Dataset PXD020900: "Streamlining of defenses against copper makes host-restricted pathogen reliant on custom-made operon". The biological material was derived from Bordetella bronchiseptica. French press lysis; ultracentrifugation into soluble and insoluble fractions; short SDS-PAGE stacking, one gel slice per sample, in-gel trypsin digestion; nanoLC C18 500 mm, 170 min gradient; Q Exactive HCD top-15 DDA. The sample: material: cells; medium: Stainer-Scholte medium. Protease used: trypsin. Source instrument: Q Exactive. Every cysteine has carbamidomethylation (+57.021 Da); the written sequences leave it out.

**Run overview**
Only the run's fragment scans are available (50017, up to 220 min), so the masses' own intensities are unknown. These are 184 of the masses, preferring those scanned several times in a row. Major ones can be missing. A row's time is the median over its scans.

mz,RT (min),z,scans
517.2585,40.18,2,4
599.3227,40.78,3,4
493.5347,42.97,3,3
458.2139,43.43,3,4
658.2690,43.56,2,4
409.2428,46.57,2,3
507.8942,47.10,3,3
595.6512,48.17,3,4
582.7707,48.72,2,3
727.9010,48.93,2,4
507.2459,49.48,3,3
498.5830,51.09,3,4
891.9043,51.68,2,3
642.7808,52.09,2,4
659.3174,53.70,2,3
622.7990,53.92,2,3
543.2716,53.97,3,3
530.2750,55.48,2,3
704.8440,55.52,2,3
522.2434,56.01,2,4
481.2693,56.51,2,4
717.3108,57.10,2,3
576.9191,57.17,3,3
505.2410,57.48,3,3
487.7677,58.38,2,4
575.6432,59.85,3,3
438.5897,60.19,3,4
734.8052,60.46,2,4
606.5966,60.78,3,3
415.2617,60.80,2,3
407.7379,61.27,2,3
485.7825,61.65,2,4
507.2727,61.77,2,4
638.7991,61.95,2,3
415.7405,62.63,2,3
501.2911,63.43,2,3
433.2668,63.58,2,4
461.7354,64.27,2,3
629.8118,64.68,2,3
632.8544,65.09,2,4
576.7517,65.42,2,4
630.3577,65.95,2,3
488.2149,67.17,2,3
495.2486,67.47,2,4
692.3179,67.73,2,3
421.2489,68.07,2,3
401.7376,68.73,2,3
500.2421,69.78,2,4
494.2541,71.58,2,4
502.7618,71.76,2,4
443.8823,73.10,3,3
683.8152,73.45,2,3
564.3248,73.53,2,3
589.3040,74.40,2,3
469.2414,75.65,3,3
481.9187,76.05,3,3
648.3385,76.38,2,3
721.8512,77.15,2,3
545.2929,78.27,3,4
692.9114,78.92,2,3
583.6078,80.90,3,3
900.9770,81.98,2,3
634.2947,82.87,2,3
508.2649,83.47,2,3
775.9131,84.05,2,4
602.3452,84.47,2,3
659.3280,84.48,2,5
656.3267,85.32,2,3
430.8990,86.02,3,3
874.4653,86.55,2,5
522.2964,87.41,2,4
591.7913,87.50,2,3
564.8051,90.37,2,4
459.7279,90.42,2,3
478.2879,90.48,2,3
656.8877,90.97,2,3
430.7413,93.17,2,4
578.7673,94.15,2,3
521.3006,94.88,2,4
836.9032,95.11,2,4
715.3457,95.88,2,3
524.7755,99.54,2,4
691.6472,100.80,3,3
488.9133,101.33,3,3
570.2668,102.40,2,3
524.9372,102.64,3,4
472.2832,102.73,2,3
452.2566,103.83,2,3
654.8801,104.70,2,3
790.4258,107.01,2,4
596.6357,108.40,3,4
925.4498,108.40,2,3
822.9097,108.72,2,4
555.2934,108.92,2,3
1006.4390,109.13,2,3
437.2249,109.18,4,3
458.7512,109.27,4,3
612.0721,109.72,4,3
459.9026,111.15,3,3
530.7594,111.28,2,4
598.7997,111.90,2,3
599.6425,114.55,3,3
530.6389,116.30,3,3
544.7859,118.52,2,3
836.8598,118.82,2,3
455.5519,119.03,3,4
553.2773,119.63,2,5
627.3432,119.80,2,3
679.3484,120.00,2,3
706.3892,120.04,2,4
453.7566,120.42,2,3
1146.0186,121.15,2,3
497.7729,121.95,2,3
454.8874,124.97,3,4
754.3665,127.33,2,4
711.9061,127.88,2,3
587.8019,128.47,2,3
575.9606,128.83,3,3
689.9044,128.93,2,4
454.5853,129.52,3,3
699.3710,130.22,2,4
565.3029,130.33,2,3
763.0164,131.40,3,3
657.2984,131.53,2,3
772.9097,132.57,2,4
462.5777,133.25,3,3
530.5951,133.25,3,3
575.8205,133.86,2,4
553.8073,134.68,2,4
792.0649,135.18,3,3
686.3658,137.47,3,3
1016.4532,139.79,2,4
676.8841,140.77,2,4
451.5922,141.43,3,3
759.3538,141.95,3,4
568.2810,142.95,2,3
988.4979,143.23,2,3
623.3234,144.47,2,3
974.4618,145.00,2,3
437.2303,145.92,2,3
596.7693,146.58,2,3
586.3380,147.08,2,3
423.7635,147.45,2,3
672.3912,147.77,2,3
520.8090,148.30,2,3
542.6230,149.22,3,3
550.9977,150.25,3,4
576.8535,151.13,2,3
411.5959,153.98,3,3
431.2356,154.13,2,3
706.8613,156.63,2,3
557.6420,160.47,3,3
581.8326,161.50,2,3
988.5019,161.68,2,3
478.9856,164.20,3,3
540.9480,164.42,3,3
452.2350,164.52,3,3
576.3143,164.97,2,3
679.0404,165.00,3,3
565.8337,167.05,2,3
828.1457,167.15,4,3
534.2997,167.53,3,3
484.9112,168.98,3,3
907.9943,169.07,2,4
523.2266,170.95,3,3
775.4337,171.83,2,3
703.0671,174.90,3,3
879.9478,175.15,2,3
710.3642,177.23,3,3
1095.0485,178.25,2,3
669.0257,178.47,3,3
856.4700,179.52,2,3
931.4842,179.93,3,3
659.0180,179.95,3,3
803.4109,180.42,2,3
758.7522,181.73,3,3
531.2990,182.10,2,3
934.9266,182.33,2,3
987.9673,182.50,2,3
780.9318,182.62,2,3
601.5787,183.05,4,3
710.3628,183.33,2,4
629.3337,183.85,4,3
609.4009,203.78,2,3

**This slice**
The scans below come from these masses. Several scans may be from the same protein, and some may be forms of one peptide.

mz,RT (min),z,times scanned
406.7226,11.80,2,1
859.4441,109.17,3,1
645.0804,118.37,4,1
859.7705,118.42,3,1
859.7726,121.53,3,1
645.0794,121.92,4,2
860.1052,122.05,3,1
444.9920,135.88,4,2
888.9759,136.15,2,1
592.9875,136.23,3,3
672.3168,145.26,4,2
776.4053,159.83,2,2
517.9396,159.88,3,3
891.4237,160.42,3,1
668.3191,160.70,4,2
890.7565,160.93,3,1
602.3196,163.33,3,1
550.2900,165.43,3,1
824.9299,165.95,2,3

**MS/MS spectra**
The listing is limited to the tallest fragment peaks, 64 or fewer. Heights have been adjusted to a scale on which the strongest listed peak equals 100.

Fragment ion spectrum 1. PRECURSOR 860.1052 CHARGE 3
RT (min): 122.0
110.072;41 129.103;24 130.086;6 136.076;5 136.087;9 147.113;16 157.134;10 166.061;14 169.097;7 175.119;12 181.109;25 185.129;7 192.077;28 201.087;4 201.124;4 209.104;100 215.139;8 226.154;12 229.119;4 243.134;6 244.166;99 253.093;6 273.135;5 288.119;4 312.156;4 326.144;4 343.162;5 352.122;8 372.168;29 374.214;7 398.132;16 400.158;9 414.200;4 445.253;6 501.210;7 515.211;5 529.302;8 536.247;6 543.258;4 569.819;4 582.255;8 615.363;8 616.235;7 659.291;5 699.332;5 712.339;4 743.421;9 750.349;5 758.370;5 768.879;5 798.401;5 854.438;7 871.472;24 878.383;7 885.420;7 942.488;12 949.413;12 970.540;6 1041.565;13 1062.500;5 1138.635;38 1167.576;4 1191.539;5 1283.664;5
Interpretation: AHYEN[Deamidated]GKKHDIEIVAINDLGDPK isolated at M+1 - 90%
From: Glyceraldehyde-3-phosphate dehydrogenase (gap, A0ABR4R983)
Fragment assignments:
147.113: y(1) +K
244.166: y(2) +P
529.302: y(5) +LGD
758.370: y(7) +ND
942.488: y(9) +AI
1041.565: y(10) +V
209.104: b(2) +AH
372.168: b(3) +Y
501.210: b(4) +E
616.235: b(5) +N[Deamidated]
712.339: b(12)(2+)
768.879: b(13)(2+) +I
1167.576: b(21)(2+)
129.103: y(1)-18
130.086: y(1)-17
226.154: y(2)-18
854.438: y(8)-17
181.109: a(2)
157.134: internal AI-28
185.129: internal AI
201.124: internal DI-28
215.139: internal IE-28
229.119: internal DI
243.134: internal IE
253.093: internal HD
343.162: internal IND
414.200: internal AIND
110.072: Imm-H
136.076: Imm-Y

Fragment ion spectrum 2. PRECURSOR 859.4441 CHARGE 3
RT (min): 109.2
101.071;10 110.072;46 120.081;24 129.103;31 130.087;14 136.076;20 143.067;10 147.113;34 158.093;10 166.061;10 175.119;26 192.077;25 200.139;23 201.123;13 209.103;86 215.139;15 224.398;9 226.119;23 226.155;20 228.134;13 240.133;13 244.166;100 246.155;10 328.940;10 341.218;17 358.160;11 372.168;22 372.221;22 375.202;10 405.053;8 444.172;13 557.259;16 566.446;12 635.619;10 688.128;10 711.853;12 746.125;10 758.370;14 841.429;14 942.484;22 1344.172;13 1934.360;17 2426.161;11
Interpretation: AHYENGKKHDIEIVAINDLGDPK - 90%
From: Glyceraldehyde-3-phosphate dehydrogenase (gap, A0ABR4R983)
Fragment assignments:
147.113: y(1) +K
244.166: y(2) +P
758.370: y(7)
942.484: y(9) +AI
209.103: b(2) +AH
372.168: b(3) +Y
711.853: b(12)(2+)
129.103: y(1)-18
130.087: y(1)-17
226.155: y(2)-18
200.139: internal IN-28
228.134: internal IN
358.160: internal DIE
110.072: Imm-H
136.076: Imm-Y

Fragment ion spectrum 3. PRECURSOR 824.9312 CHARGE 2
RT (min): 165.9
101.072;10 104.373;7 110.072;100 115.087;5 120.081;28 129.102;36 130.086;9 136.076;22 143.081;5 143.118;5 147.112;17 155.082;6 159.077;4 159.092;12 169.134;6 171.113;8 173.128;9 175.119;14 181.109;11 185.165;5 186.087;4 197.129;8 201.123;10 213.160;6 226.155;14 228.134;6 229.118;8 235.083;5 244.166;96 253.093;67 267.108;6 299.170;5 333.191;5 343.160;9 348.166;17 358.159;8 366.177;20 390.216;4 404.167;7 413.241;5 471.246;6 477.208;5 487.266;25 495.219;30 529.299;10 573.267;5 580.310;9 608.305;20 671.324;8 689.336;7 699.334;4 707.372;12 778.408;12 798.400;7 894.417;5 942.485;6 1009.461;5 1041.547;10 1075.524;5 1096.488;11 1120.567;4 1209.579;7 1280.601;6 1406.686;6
Relative to scan 2, this peptide measures about 927.46 Da lighter. The peaks in common include scan 2's y(1), y(2) and y(9).
Interpretation: HDIEIVAINDLGDPK - 99%
From: Glyceraldehyde-3-phosphate dehydrogenase (gap, A0ABR4R983)
Fragment assignments:
147.112: y(1) +K
244.166: y(2) +P
529.299: y(5) +LGD
942.485: y(9)
1041.547: y(10) +V
253.093: b(2) +HD
366.177: b(3) +I
495.219: b(4) +E
608.305: b(5) +I
707.372: b(6) +V
778.408: b(7) +A
1120.567: b(10) +IND
129.102: y(1)-18
130.086: y(1)-17
226.155: y(2)-18
235.083: b(2)-18
348.166: b(3)-18
477.208: b(4)-18
580.310: a(5)
143.118: internal VA-28
171.113: internal VA
185.165: internal IV-28
201.123: internal DI-28
213.160: internal IV
228.134: internal IN
229.118: internal DI
299.170: internal AIN
343.160: internal IND
358.159: internal DIE
413.241: internal EIVA
471.246: internal DIEI
110.072: Imm-H

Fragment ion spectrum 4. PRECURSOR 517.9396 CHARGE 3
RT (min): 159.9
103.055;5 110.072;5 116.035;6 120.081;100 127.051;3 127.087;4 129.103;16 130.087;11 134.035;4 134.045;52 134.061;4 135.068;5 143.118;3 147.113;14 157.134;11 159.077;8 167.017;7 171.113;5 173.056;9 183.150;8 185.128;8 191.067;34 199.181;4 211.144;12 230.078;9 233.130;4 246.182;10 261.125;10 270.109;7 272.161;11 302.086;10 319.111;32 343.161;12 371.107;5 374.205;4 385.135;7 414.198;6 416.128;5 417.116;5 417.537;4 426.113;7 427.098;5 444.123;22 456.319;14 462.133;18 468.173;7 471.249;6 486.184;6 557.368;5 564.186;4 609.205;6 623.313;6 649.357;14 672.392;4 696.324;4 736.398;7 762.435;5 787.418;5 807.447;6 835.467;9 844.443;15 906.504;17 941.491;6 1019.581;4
Interpretation: KHDIEIVAINDLGD - 99%
From: Glyceraldehyde-3-phosphate dehydrogenase (gap, A0ABR4R983)
Fragment assignments:
134.045: y(1) +D
191.067: y(2) +G
623.313: b(5)
736.398: b(6) +I
835.467: b(7) +V
906.504: b(8) +A
1019.581: b(9) +I
116.035: y(1)-18
173.056: y(2)-18
343.161: internal IND
414.198: internal AIND
110.072: Imm-H

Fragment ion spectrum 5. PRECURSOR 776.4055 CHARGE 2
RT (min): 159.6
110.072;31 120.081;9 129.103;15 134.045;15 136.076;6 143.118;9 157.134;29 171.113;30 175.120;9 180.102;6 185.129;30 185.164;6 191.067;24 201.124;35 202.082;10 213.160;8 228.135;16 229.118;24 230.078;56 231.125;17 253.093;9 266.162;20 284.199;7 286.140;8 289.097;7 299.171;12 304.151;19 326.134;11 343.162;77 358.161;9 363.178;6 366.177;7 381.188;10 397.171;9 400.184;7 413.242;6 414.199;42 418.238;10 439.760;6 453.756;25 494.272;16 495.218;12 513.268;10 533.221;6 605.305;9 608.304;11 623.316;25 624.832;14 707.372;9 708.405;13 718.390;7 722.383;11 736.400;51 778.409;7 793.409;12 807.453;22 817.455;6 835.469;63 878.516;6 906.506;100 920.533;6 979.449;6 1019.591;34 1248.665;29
Same neutral mass as scan 4, at another charge and at about the same time. Recurring here: that scan's b(5), b(6), b(7), b(8), b(9), y(1) and y(2).
Interpretation: KHDIEIVAINDLGD - 99%
From: Glyceraldehyde-3-phosphate dehydrogenase (gap, A0ABR4R983)
Fragment assignments:
134.045: y(1) +D
191.067: y(2) +G
304.151: y(3) +L
533.221: y(5) +ND
266.162: b(2) +KH
381.188: b(3) +D
494.272: b(4) +I
623.316: b(5) +E
736.400: b(6) +I
835.469: b(7) +V
418.238: b(7)(2+)
906.506: b(8) +A
453.756: b(8)(2+)
1019.591: b(9) +I
1248.665: b(11) +ND
624.832: b(11)(2+)
286.140: y(3)-18
363.178: b(3)-18
605.305: b(5)-18
718.390: b(6)-18
817.455: b(7)-18
708.405: a(6)
878.516: a(8)
143.118: internal VA-28
157.134: internal AI-28
171.113: internal VA
185.129: internal AI
185.164: internal IV-28
201.124: internal DI-28
202.082: internal ND-28
213.160: internal IV
228.135: internal IN
229.118: internal DI
230.078: internal ND
253.093: internal HD
284.199: internal IVA
299.171: internal AIN
343.162: internal IND
358.161: internal DIE
366.177: internal HDI
400.184: internal NDLG
413.242: internal EIVA
414.199: internal AIND
495.218: internal HDIE
110.072: Imm-H

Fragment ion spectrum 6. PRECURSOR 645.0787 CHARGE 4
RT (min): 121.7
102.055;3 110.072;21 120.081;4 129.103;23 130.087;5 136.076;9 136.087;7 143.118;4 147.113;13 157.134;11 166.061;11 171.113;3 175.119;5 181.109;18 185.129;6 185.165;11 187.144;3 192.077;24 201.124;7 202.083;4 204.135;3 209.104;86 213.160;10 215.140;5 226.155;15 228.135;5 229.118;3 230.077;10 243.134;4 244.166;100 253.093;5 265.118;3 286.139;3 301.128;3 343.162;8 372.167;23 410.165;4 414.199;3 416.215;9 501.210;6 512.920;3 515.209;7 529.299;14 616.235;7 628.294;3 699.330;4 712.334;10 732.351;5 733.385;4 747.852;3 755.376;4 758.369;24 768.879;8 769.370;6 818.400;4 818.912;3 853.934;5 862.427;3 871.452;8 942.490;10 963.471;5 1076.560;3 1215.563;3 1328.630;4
Relative to scan 2, this peptide measures about 0.98 Da heavier. Recurring here: scan 2's b(2), b(3), y(1), y(2), y(7) and y(9). Moved by the same mass, divided by the ion's charge: scan 2's b(12)(2+) to 712.334.
Interpretation: AHYEN[Deamidated]GKKHDIEIVAINDLGDPK - 98%
From: Glyceraldehyde-3-phosphate dehydrogenase (gap, A0ABR4R983)
Fragment assignments:
147.113: y(1) +K
244.166: y(2) +P
416.215: y(4) +GD
529.299: y(5) +L
758.369: y(7) +ND
871.452: y(8) +I
942.490: y(9) +A
209.104: b(2) +AH
372.167: b(3) +Y
501.210: b(4) +E
616.235: b(5) +N[Deamidated]
712.334: b(12)(2+)
768.879: b(13)(2+) +I
512.920: b(13)(3+)
853.934: b(15)(2+) +VA
129.103: y(1)-18
130.087: y(1)-17
226.155: y(2)-18
181.109: a(2)
143.118: internal VA-28
157.134: internal AI-28
171.113: internal VA
185.129: internal AI
185.165: internal IV-28
201.124: internal DI-28
202.083: internal ND-28
213.160: internal IV
215.140: internal IE-28
228.135: internal IN
229.118: internal DI
230.077: internal ND
243.134: internal IE
253.093: internal HD
286.139: internal DLG
301.128: internal HY
343.162: internal IND
414.199: internal AIND
102.055: Imm-E
110.072: Imm-H
136.076: Imm-Y

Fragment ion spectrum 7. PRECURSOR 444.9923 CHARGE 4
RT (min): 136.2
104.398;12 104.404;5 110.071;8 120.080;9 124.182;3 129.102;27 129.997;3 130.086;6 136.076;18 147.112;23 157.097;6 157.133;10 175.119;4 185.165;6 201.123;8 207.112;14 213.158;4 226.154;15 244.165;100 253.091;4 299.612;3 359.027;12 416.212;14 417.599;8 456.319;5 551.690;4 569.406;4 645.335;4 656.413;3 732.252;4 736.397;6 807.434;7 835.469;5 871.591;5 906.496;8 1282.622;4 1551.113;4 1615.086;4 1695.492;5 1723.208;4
Against scan 3, this peptide measures about 128.09 Da heavier. Recurring here: scan 3's y(1) and y(2). Moved by the same mass: that scan's b(5) to 736.397 (b(6) here), b(6) to 835.469 (b(7) here), b(7) to 906.496 (b(8) here).
Interpretation: KHDIEIVAINDLGDPK - 90%
From: Glyceraldehyde-3-phosphate dehydrogenase (gap, A0ABR4R983)
Fragment assignments:
147.112: y(1) +K
244.165: y(2) +P
416.212: y(4) +GD
736.397: b(6)
835.469: b(7) +V
906.496: b(8) +A
129.102: y(1)-18
130.086: y(1)-17
226.154: y(2)-18
185.165: internal IV-28
213.158: internal IV
253.091: internal HD
110.071: Imm-H

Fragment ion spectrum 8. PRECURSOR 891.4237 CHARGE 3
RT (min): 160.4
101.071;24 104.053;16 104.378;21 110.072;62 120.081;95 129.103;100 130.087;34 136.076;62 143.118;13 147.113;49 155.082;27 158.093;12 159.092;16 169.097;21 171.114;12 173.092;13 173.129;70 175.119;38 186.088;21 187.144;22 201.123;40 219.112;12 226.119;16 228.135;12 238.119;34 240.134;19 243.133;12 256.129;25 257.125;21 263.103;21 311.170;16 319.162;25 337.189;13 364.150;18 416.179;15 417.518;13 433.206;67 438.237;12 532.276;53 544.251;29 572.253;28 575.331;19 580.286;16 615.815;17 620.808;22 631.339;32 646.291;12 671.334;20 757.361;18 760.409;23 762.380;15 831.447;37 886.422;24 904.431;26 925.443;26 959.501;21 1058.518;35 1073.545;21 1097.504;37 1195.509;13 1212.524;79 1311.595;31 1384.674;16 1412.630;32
Interpretation: FDTAHGKFPGTVTVDGDYMVVNGDK isolated at M+2 - 99%
From: Glyceraldehyde-3-phosphate dehydrogenase (gap, A0ABR4R983)
Fragment assignments:
147.113: y(1) +K
319.162: y(3) +GD
433.206: y(4) +N
532.276: y(5) +V
631.339: y(6) +V
762.380: y(7) +M
925.443: y(8) +Y
1097.504: y(10) +GD
1212.524: y(11) +D
1311.595: y(12) +V
1412.630: y(13) +T
263.103: b(2) +FD
364.150: b(3) +T
572.253: b(5) +AH
757.361: b(7) +GK
904.431: b(8) +F
1058.518: b(10) +PG
580.286: b(11)(2+) +T
129.103: y(1)-18
130.087: y(1)-17
416.179: y(4)-17
1195.509: y(11)-17
886.422: b(8)-18
620.808: b(12)-18(2+)
671.334: b(13)-18(2+)
544.251: a(5)
155.082: internal PG
173.092: internal TA
173.129: internal TV-28
201.123: internal TV
238.119: internal PGT-18
256.129: internal PGT
104.053: Imm-M
110.072: Imm-H
120.081: Imm-F
136.076: Imm-Y

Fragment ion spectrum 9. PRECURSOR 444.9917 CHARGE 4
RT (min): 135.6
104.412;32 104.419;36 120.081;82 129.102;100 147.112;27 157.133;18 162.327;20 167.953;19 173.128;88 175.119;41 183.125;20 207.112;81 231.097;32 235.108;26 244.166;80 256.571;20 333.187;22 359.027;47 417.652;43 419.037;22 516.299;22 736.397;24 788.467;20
The same precursor as scan 7. Shared peaks include scan 7's b(6), y(1) and y(2).
Interpretation: KHDIEIVAINDLGDPK - 60% / something else - 40%
From: Glyceraldehyde-3-phosphate dehydrogenase (gap, A0ABR4R983), if the peptide is right
Fragment assignments:
147.112: y(1) +K
244.166: y(2) +P
736.397: b(6)
129.102: y(1)-18

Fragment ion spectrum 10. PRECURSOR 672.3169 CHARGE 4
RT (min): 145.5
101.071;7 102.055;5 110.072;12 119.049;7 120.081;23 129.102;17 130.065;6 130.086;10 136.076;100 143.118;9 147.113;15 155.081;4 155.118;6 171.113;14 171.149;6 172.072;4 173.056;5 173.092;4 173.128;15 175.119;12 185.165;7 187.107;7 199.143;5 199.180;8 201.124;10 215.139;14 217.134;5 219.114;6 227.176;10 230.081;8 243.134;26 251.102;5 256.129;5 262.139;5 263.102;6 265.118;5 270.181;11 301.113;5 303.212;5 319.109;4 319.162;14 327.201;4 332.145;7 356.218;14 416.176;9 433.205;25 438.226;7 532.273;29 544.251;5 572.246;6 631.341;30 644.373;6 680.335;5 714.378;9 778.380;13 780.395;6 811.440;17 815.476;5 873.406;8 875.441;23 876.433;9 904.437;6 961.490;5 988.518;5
Interpretation: FDTAHGKFPGTVTVDGDYM[Oxidation]VVNGDK - 99%
From: Glyceraldehyde-3-phosphate dehydrogenase (gap, A0ABR4R983)
Fragment assignments:
147.113: y(1) +K
262.139: y(2) +D
319.162: y(3) +G
433.205: y(4) +N
532.273: y(5) +V
631.341: y(6) +V
778.380: y(7) +M[Oxidation]
263.102: b(2) +FD
572.246: b(5) +TAH
904.437: b(8) +GKF
680.335: b(13)(2+)
873.406: b(17)(2+)
129.102: y(1)-18
130.086: y(1)-17
416.176: y(4)-17
714.378: y(7)-64
544.251: a(5)
876.433: a(8)
155.081: internal PG
171.149: internal VV-28
172.072: internal NG
173.056: internal DG
173.092: internal TA
173.128: internal TV-28
199.143: internal VV
201.124: internal TV
256.129: internal PGT
110.072: Imm-H
120.081: Imm-F
136.076: Imm-Y

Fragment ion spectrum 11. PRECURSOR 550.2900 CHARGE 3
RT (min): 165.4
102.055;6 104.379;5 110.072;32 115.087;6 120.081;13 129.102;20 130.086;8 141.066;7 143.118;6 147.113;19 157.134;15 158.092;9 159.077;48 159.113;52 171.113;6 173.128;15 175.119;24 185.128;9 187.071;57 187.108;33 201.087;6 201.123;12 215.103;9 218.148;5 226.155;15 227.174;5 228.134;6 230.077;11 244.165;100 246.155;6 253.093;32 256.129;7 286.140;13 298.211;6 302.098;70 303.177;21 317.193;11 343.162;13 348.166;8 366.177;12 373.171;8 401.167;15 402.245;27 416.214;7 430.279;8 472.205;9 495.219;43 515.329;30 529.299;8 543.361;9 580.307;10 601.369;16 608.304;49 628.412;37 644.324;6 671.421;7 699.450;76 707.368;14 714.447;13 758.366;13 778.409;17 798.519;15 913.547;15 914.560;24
Same neutral mass as scan 3, at another charge. The peaks in common include that scan's b(3), b(4), b(5), b(6), b(7), y(1), y(2) and y(5).
Interpretation: HDIEIVAINDLGDPK - 99%
From: Glyceraldehyde-3-phosphate dehydrogenase (gap, A0ABR4R983)
Fragment assignments:
147.113: y(1) +K
244.165: y(2) +P
416.214: y(4) +GD
529.299: y(5) +L
644.324: y(6) +D
758.366: y(7) +N
253.093: b(2) +HD
366.177: b(3) +I
495.219: b(4) +E
608.304: b(5) +I
707.368: b(6) +V
778.409: b(7) +A
129.102: y(1)-18
130.086: y(1)-17
226.155: y(2)-18
348.166: b(3)-18
580.307: a(5)
286.140: internal DLG
343.162: internal IND
401.167: internal DLGD
102.055: Imm-E
110.072: Imm-H

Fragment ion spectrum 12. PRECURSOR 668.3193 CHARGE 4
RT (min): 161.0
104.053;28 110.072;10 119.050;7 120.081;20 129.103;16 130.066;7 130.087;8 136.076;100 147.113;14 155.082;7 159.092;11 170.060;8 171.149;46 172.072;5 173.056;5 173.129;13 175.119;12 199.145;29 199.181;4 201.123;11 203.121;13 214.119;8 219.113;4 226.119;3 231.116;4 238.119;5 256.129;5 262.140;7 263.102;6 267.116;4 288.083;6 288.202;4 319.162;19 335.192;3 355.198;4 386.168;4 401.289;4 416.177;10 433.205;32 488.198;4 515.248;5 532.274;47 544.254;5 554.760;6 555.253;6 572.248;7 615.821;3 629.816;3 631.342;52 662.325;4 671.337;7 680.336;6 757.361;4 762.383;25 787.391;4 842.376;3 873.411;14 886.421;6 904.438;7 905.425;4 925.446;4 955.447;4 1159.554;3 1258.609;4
Compared with scan 10, this peptide measures about 15.99 Da lighter. The peaks in common include scan 10's b(13)(2+), b(17)(2+), y(1), y(2), y(3), y(4), y(5) and y(6). Shifted by that mass: that scan's y(7) to 762.383.
Interpretation: FDTAHGKFPGTVTVDGDYMVVNGDK - 99%
From: Glyceraldehyde-3-phosphate dehydrogenase (gap, A0ABR4R983)
Fragment assignments:
147.113: y(1) +K
262.140: y(2) +D
319.162: y(3) +G
433.205: y(4) +N
532.274: y(5) +V
631.342: y(6) +V
762.383: y(7) +M
925.446: y(8) +Y
263.102: b(2) +FD
572.248: b(5) +TAH
757.361: b(7) +GK
904.438: b(8) +F
1159.554: b(11) +PGT
629.816: b(12)(2+) +V
680.336: b(13)(2+) +T
787.391: b(15)(2+) +VD
873.411: b(17)(2+) +GD
129.103: y(1)-18
130.087: y(1)-17
416.177: y(4)-17
515.248: y(5)-17
886.421: b(8)-18
671.337: b(13)-18(2+)
544.254: a(5)
155.082: internal PG
171.149: internal VV-28
172.072: internal NG
173.056: internal DG
173.129: internal TV-28
199.145: internal VV
201.123: internal TV
203.121: internal MV-28
214.119: internal VN
231.116: internal MV
238.119: internal PGT-18
256.129: internal PGT
288.083: internal DGD
355.198: internal PGTV
386.168: internal VNGD
104.053: Imm-M
110.072: Imm-H
120.081: Imm-F
136.076: Imm-Y

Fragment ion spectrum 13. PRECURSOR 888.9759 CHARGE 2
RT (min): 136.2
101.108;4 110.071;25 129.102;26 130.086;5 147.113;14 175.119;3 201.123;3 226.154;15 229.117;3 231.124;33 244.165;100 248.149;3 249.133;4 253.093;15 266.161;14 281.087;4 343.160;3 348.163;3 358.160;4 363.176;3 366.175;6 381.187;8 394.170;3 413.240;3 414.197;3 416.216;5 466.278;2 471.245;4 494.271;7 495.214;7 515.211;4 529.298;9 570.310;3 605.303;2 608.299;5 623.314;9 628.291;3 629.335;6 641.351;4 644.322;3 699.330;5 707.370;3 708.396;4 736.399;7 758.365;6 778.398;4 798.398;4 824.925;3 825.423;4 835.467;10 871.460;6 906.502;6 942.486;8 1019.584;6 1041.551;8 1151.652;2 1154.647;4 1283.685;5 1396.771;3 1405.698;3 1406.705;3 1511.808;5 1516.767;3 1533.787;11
Same neutral mass as scan 7, at another charge and at about the same time. The peaks in common include scan 7's b(6), b(7), b(8), y(1), y(2) and y(4).
Interpretation: KHDIEIVAINDLGDPK - 99%
From: Glyceraldehyde-3-phosphate dehydrogenase (gap, A0ABR4R983)
Fragment assignments:
147.113: y(1) +K
244.165: y(2) +P
416.216: y(4) +GD
529.298: y(5) +L
644.322: y(6) +D
758.365: y(7) +N
871.460: y(8) +I
942.486: y(9) +A
1041.551: y(10) +V
1154.647: y(11) +I
1283.685: y(12) +E
1396.771: y(13) +I
1511.808: y(14) +D
824.925: y(15)(2+) +H
266.161: b(2) +KH
381.187: b(3) +D
494.271: b(4) +I
623.314: b(5) +E
736.399: b(6) +I
835.467: b(7) +V
906.502: b(8) +A
1019.584: b(9) +I
1533.787: b(14)
129.102: y(1)-18
130.086: y(1)-17
226.154: y(2)-18
248.149: b(2)-18
249.133: b(2)-17
363.176: b(3)-18
605.303: b(5)-18
1516.767: b(14)-17
101.108: a(1)
466.278: a(4)
201.123: internal DI-28
229.117: internal DI
253.093: internal HD
343.160: internal IND
358.160: internal DIE
366.175: internal HDI
413.240: internal EIVA
414.197: internal AIND
471.245: internal DIEI
110.071: Imm-H
825.423: y(15)(2+) 13C

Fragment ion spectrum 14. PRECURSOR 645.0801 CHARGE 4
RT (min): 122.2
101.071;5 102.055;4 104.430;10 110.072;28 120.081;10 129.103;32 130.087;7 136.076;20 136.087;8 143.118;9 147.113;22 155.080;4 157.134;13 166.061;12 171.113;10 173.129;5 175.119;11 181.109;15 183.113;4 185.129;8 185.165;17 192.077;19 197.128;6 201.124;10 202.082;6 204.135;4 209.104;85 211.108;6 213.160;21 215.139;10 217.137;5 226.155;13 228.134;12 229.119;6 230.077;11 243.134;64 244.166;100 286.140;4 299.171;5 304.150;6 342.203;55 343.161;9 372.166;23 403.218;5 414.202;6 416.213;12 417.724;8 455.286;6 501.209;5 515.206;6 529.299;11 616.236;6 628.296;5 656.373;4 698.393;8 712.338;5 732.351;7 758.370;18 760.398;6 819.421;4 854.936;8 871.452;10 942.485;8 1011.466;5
The same precursor as scan 6. Shared peaks include scan 6's b(12)(2+), y(1), y(2), y(4), y(5), y(7), y(8) and y(9).
Interpretation: AHYEN[Deamidated]GKKHDIEIVAINDLGDPK - 90%
From: Glyceraldehyde-3-phosphate dehydrogenase (gap, A0ABR4R983)
Fragment assignments:
147.113: y(1) +K
244.166: y(2) +P
416.213: y(4) +GD
529.299: y(5) +L
758.370: y(7) +ND
871.452: y(8) +I
942.485: y(9) +A
209.104: b(2) +AH
372.166: b(3) +Y
501.209: b(4) +E
616.236: b(5) +N[Deamidated]
712.338: b(12)(2+)
129.103: y(1)-18
130.087: y(1)-17
226.155: y(2)-18
181.109: a(2)
143.118: internal VA-28
157.134: internal AI-28
171.113: internal VA
185.129: internal AI
185.165: internal IV-28
201.124: internal DI-28
202.082: internal ND-28
213.160: internal IV
215.139: internal IE-28
228.134: internal IN
229.119: internal DI
230.077: internal ND
243.134: internal IE
286.140: internal DLG
299.171: internal AIN
342.203: internal EIV
343.161: internal IND
455.286: internal IEIV
102.055: Imm-E
110.072: Imm-H
136.076: Imm-Y

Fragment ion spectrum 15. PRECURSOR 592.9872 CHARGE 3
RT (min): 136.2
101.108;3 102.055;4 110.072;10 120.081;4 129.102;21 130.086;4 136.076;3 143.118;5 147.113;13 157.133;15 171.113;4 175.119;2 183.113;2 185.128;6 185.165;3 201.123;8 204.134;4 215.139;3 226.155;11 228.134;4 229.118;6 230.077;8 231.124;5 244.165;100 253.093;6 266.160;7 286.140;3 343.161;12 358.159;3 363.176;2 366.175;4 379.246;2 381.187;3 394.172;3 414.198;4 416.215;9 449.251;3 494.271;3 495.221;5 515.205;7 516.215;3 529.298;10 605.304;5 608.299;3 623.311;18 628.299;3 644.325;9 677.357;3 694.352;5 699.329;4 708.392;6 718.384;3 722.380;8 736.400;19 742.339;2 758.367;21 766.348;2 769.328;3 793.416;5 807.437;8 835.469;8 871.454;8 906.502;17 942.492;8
The same neutral mass as scan 7, in a different charge state and at about the same time. The peaks in common include scan 7's b(6), b(7), b(8), y(1), y(2) and y(4).
Interpretation: KHDIEIVAINDLGDPK - 99%
From: Glyceraldehyde-3-phosphate dehydrogenase (gap, A0ABR4R983)
Fragment assignments:
147.113: y(1) +K
244.165: y(2) +P
416.215: y(4) +GD
529.298: y(5) +L
644.325: y(6) +D
758.367: y(7) +N
871.454: y(8) +I
942.492: y(9) +A
266.160: b(2) +KH
381.187: b(3) +D
494.271: b(4) +I
623.311: b(5) +E
736.400: b(6) +I
835.469: b(7) +V
906.502: b(8) +A
129.102: y(1)-18
130.086: y(1)-17
226.155: y(2)-18
363.176: b(3)-18
605.304: b(5)-18
718.384: b(6)-18
101.108: a(1)
143.118: internal VA-28
157.133: internal AI-28
171.113: internal VA
185.128: internal AI
201.123: internal DI-28
228.134: internal IN
229.118: internal DI
230.077: internal ND
253.093: internal HD
286.140: internal DLG
343.161: internal IND
358.159: internal DIE
366.175: internal HDI
414.198: internal AIND
495.221: internal HDIE
102.055: Imm-E
110.072: Imm-H

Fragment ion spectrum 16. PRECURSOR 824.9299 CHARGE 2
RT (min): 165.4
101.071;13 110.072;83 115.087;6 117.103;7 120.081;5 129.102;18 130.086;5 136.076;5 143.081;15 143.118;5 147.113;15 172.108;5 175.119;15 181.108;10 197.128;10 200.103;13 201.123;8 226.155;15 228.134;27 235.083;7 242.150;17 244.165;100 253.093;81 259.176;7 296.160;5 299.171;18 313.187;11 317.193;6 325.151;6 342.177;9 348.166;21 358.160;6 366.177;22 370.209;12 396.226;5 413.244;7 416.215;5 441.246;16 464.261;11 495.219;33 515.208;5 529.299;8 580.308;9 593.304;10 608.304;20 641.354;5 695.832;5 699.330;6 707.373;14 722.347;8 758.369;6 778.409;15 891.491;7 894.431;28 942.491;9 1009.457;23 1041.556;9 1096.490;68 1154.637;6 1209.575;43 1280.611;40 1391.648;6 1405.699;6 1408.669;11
The same precursor as scan 3. The peaks in common include that scan's b(5), b(6), b(7), y(1), y(2), y(5), y(9) and y(10).
Interpretation: HDIEIVAINDLGDPK - 99%
From: Glyceraldehyde-3-phosphate dehydrogenase (gap, A0ABR4R983)
Fragment assignments:
147.113: y(1) +K
244.165: y(2) +P
416.215: y(4) +GD
529.299: y(5) +L
758.369: y(7) +ND
942.491: y(9) +AI
1041.556: y(10) +V
1154.637: y(11) +I
253.093: b(2) +HD
366.177: b(3) +I
495.219: b(4) +E
608.304: b(5) +I
707.373: b(6) +V
778.409: b(7) +A
891.491: b(8) +I
1405.699: b(13)
129.102: y(1)-18
130.086: y(1)-17
226.155: y(2)-18
235.083: b(2)-18
348.166: b(3)-18
580.308: a(5)
228.134: internal IN
299.171: internal AIN
358.160: internal DIE
110.072: Imm-H
Likely also present: AAVQALSDATEEFAAR [z=2] - b(2) 143.081, y(1) 175.119, b(3) 242.150, y(3) 317.193, b(4) 370.209, b(5) 441.246, y(4) 464.261, y(5) 593.304, y(6) 722.347, y(8) 894.431, y(9) 1009.457, y(10) 1096.490, y(11) 1209.575, y(12) 1280.611, y(13) 1408.669

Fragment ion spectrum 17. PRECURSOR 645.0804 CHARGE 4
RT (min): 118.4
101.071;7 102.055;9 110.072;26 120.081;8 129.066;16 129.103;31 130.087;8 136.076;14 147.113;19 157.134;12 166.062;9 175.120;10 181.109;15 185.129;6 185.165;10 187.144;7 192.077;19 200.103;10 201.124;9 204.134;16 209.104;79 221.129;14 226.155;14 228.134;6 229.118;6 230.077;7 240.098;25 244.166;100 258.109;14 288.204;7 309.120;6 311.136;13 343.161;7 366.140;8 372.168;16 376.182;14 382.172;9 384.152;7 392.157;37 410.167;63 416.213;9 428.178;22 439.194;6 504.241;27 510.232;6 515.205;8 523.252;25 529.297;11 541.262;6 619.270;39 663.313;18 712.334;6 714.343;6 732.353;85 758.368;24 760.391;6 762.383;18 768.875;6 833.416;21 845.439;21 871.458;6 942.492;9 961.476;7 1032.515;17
The same precursor as scan 14, but 4 min earlier. The peaks in common include that scan's b(12)(2+), y(1), y(2), y(4), y(5), y(7), y(8) and y(9).
Interpretation: AHYEN[Deamidated]GKKHDIEIVAINDLGDPK - 85% / something else - 15%
From: Glyceraldehyde-3-phosphate dehydrogenase (gap, A0ABR4R983)
Fragment assignments:
147.113: y(1) +K
244.166: y(2) +P
416.213: y(4) +GD
529.297: y(5) +L
758.368: y(7) +ND
871.458: y(8) +I
942.492: y(9) +A
209.104: b(2) +AH
372.168: b(3) +Y
712.334: b(12)(2+)
768.875: b(13)(2+) +I
129.103: y(1)-18
130.087: y(1)-17
226.155: y(2)-18
181.109: a(2)
343.161: internal IND
102.055: Imm-E
110.072: Imm-H
136.076: Imm-Y

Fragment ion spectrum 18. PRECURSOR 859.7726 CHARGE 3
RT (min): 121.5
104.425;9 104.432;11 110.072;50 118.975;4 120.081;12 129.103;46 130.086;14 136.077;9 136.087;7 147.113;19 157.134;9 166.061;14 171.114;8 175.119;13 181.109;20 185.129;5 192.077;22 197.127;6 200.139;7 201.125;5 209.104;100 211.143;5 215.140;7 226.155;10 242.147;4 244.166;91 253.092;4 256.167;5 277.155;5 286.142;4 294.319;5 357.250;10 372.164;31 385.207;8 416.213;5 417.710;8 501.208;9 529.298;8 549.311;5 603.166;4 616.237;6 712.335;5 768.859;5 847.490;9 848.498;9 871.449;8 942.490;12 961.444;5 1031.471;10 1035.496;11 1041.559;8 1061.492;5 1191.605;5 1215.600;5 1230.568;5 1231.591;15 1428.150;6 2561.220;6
Same neutral mass as scan 17, at another charge, but 3 min later. Shared peaks include that scan's b(3), b(12)(2+), y(1), y(2), y(4), y(5), y(8) and y(9).
Interpretation: AHYEN[Deamidated]GKKHDIEIVAINDLGDPK - 90%
From: Glyceraldehyde-3-phosphate dehydrogenase (gap, A0ABR4R983)
Fragment assignments:
147.113: y(1) +K
244.166: y(2) +P
416.213: y(4) +GD
529.298: y(5) +L
871.449: y(8) +IND
942.490: y(9) +A
1041.559: y(10) +V
209.104: b(2) +AH
372.164: b(3) +Y
501.208: b(4) +E
616.237: b(5) +N[Deamidated]
712.335: b(12)(2+)
129.103: y(1)-18
130.086: y(1)-17
226.155: y(2)-18
181.109: a(2)
157.134: internal AI-28
171.114: internal VA
185.129: internal AI
253.092: internal HD
286.142: internal DLG
110.072: Imm-H
136.077: Imm-Y

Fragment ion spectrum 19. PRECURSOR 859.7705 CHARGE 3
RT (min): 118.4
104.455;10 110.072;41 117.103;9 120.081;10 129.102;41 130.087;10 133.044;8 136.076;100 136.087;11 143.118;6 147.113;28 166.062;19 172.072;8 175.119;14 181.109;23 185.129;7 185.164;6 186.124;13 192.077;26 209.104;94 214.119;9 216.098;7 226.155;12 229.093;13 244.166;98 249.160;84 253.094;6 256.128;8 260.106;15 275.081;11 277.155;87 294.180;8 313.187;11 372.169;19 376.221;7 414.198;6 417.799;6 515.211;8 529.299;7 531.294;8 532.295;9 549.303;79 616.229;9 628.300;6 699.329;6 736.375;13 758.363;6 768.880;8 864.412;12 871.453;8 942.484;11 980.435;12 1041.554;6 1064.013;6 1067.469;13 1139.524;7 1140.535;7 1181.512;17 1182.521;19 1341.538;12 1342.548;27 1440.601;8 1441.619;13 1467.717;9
Same neutral mass as scan 14, at another charge, but 4 min earlier. Recurring here: that scan's b(3), b(5), y(1), y(2), y(5), y(7), y(8) and y(9).
Interpretation: AHYEN[Deamidated]GKKHDIEIVAINDLGDPK - 95%
From: Glyceraldehyde-3-phosphate dehydrogenase (gap, A0ABR4R983)
Fragment assignments:
147.113: y(1) +K
244.166: y(2) +P
529.299: y(5) +LGD
758.363: y(7) +ND
871.453: y(8) +I
942.484: y(9) +A
1041.554: y(10) +V
209.104: b(2) +AH
372.169: b(3) +Y
616.229: b(5) +EN[Deamidated]
1181.512: b(10)
768.880: b(13)(2+) +IEI
129.102: y(1)-18
130.087: y(1)-17
226.155: y(2)-18
181.109: a(2)
414.198: internal AIND
110.072: Imm-H
136.076: Imm-Y
1182.521: b(10) 13C

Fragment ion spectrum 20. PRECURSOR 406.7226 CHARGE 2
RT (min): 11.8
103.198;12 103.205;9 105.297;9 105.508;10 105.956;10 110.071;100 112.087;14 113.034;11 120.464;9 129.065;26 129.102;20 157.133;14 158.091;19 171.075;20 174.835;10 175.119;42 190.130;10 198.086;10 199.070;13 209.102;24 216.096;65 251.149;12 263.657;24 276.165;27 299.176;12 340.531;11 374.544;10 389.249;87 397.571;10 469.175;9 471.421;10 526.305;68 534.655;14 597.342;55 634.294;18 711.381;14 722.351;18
Interpretation: TNAHLTR - 99%
From: Glyceraldehyde-3-phosphate dehydrogenase (gap, A0ABR4R983)
Fragment assignments:
175.119: y(1) +R
276.165: y(2) +T
389.249: y(3) +L
526.305: y(4) +H
263.657: y(4)(2+)
597.342: y(5) +A
299.176: y(5)(2+)
711.381: y(6) +N
216.096: b(2) +TN
158.091: y(1)-17
198.086: b(2)-18
199.070: b(2)-17
209.102: internal AH
251.149: internal HL
110.071: Imm-H
112.087: Imm-R-17

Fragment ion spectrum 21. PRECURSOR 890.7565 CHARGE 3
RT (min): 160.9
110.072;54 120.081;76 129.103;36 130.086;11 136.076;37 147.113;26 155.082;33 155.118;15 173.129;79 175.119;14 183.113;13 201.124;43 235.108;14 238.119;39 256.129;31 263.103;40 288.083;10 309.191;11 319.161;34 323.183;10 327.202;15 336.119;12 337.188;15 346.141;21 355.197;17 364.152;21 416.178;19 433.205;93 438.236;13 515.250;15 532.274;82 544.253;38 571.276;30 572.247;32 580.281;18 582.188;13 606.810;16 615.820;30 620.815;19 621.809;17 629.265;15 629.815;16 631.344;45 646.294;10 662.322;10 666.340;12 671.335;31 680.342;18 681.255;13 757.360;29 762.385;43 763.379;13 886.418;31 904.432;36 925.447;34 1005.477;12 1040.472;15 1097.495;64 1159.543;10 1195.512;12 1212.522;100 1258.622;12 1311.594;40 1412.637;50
Same neutral mass as scan 12, at another charge and at about the same time. The peaks in common include scan 12's b(13)(2+), y(1), y(3), y(4), y(5), y(6), y(7) and y(8).
Interpretation: FDTAHGKFPGTVTVDGDYMVVNGDK - 99%
From: Glyceraldehyde-3-phosphate dehydrogenase (gap, A0ABR4R983)
Fragment assignments:
147.113: y(1) +K
319.161: y(3) +GD
433.205: y(4) +N
532.274: y(5) +V
631.344: y(6) +V
762.385: y(7) +M
925.447: y(8) +Y
1040.472: y(9) +D
1097.495: y(10) +G
1212.522: y(11) +D
1311.594: y(12) +V
1412.637: y(13) +T
263.103: b(2) +FD
364.152: b(3) +T
572.247: b(5) +AH
629.265: b(6) +G
757.360: b(7) +K
904.432: b(8) +F
580.281: b(11)(2+) +PGT
1258.622: b(12) +V
629.815: b(12)(2+)
680.342: b(13)(2+) +T
129.103: y(1)-18
130.086: y(1)-17
416.178: y(4)-17
515.250: y(5)-17
346.141: b(3)-18
886.418: b(8)-18
571.276: b(11)-18(2+)
620.815: b(12)-18(2+)
671.335: b(13)-18(2+)
235.108: a(2)
544.253: a(5)
155.082: internal PG
173.129: internal TV-28
183.113: internal TV-18
201.124: internal TV
238.119: internal PGT-18
256.129: internal PGT
288.083: internal DGD
323.183: internal HGK
336.119: internal GDY
355.197: internal PGTV
110.072: Imm-H
120.081: Imm-F
136.076: Imm-Y

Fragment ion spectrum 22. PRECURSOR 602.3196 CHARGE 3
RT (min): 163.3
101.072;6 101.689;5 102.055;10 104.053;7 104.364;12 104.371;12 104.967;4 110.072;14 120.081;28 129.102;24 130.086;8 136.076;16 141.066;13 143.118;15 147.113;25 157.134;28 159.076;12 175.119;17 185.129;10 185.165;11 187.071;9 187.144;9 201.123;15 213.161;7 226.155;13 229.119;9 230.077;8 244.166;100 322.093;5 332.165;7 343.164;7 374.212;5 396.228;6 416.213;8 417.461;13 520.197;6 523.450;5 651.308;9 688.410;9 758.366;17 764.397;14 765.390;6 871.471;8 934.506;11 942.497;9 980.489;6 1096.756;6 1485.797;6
Interpretation: [Formyl]-KHDIEIVAINDLGDPK - 50% / something else - 50%
From: Glyceraldehyde-3-phosphate dehydrogenase (gap, A0ABR4R983), if the peptide is right
Fragment assignments:
147.113: y(1) +K
244.166: y(2) +P
416.213: y(4) +GD
758.366: y(7) +NDL
942.497: y(9) +AI
651.308: b(5)
764.397: b(6) +I
934.506: b(8) +VA
130.086: y(1)-17
226.155: y(2)-18
129.102: a(1)
343.164: internal IND
102.055: Imm-E
110.072: Imm-H

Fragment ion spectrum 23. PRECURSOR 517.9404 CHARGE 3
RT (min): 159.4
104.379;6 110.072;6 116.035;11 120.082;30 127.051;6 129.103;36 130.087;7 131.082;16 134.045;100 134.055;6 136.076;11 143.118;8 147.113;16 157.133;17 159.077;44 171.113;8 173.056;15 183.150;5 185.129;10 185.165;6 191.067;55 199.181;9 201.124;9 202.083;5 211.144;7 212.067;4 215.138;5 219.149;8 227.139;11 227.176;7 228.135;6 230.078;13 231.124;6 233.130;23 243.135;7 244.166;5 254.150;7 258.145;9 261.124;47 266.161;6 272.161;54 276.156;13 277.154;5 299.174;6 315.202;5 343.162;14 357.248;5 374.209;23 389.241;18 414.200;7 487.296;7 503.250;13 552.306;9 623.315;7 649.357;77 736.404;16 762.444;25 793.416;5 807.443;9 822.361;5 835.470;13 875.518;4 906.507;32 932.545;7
Same precursor as scan 4. Shared peaks include that scan's b(5), b(6), b(7), b(8), y(1) and y(2).
Interpretation: KHDIEIVAINDLGD - 99%
From: Glyceraldehyde-3-phosphate dehydrogenase (gap, A0ABR4R983)
Fragment assignments:
134.045: y(1) +D
191.067: y(2) +G
266.161: b(2) +KH
623.315: b(5) +DIE
736.404: b(6) +I
835.470: b(7) +V
906.507: b(8) +A
116.035: y(1)-18
173.056: y(2)-18
299.174: internal AIN
343.162: internal IND
414.200: internal AIND
110.072: Imm-H

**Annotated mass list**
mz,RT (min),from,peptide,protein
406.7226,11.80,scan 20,TNAHLTR,gap
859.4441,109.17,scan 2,AHYENGKKHDIEIVAINDLGDPK,gap
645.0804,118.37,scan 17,AHYEN[Deamidated]GKKHDIEIVAINDLGDPK,gap
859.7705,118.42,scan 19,AHYEN[Deamidated]GKKHDIEIVAINDLGDPK,gap
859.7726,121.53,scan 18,AHYEN[Deamidated]GKKHDIEIVAINDLGDPK,gap
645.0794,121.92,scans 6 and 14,AHYEN[Deamidated]GKKHDIEIVAINDLGDPK,gap
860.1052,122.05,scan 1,AHYEN[Deamidated]GKKHDIEIVAINDLGDPK isolated at M+1,gap
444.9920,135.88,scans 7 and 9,KHDIEIVAINDLGDPK,gap
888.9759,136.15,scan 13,KHDIEIVAINDLGDPK,gap
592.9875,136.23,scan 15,KHDIEIVAINDLGDPK,gap
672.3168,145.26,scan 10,FDTAHGKFPGTVTVDGDYM[Oxidation]VVNGDK,gap
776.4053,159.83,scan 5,KHDIEIVAINDLGD,gap
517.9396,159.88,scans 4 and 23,KHDIEIVAINDLGD,gap
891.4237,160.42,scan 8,FDTAHGKFPGTVTVDGDYMVVNGDK isolated at M+2,gap
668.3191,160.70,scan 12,FDTAHGKFPGTVTVDGDYMVVNGDK,gap
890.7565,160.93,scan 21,FDTAHGKFPGTVTVDGDYMVVNGDK,gap
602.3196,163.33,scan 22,[Formyl]-KHDIEIVAINDLGDPK (only a guess),"gap, if the peptide is right"
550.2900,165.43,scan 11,HDIEIVAINDLGDPK,gap
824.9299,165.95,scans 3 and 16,HDIEIVAINDLGDPK,gap

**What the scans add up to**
- Scans 1, 2, 3, 4, 5, 6, 7, 8, 10, 11, 12, 13, 14, 15, 16, 17, 18, 19, 20, 21 and 23: 6 peptides of Glyceraldehyde-3-phosphate dehydrogenase (gap, A0ABR4R983). These scans cover residues 20-74 of its 336 residues. Scans 9 and 22 may belong here too.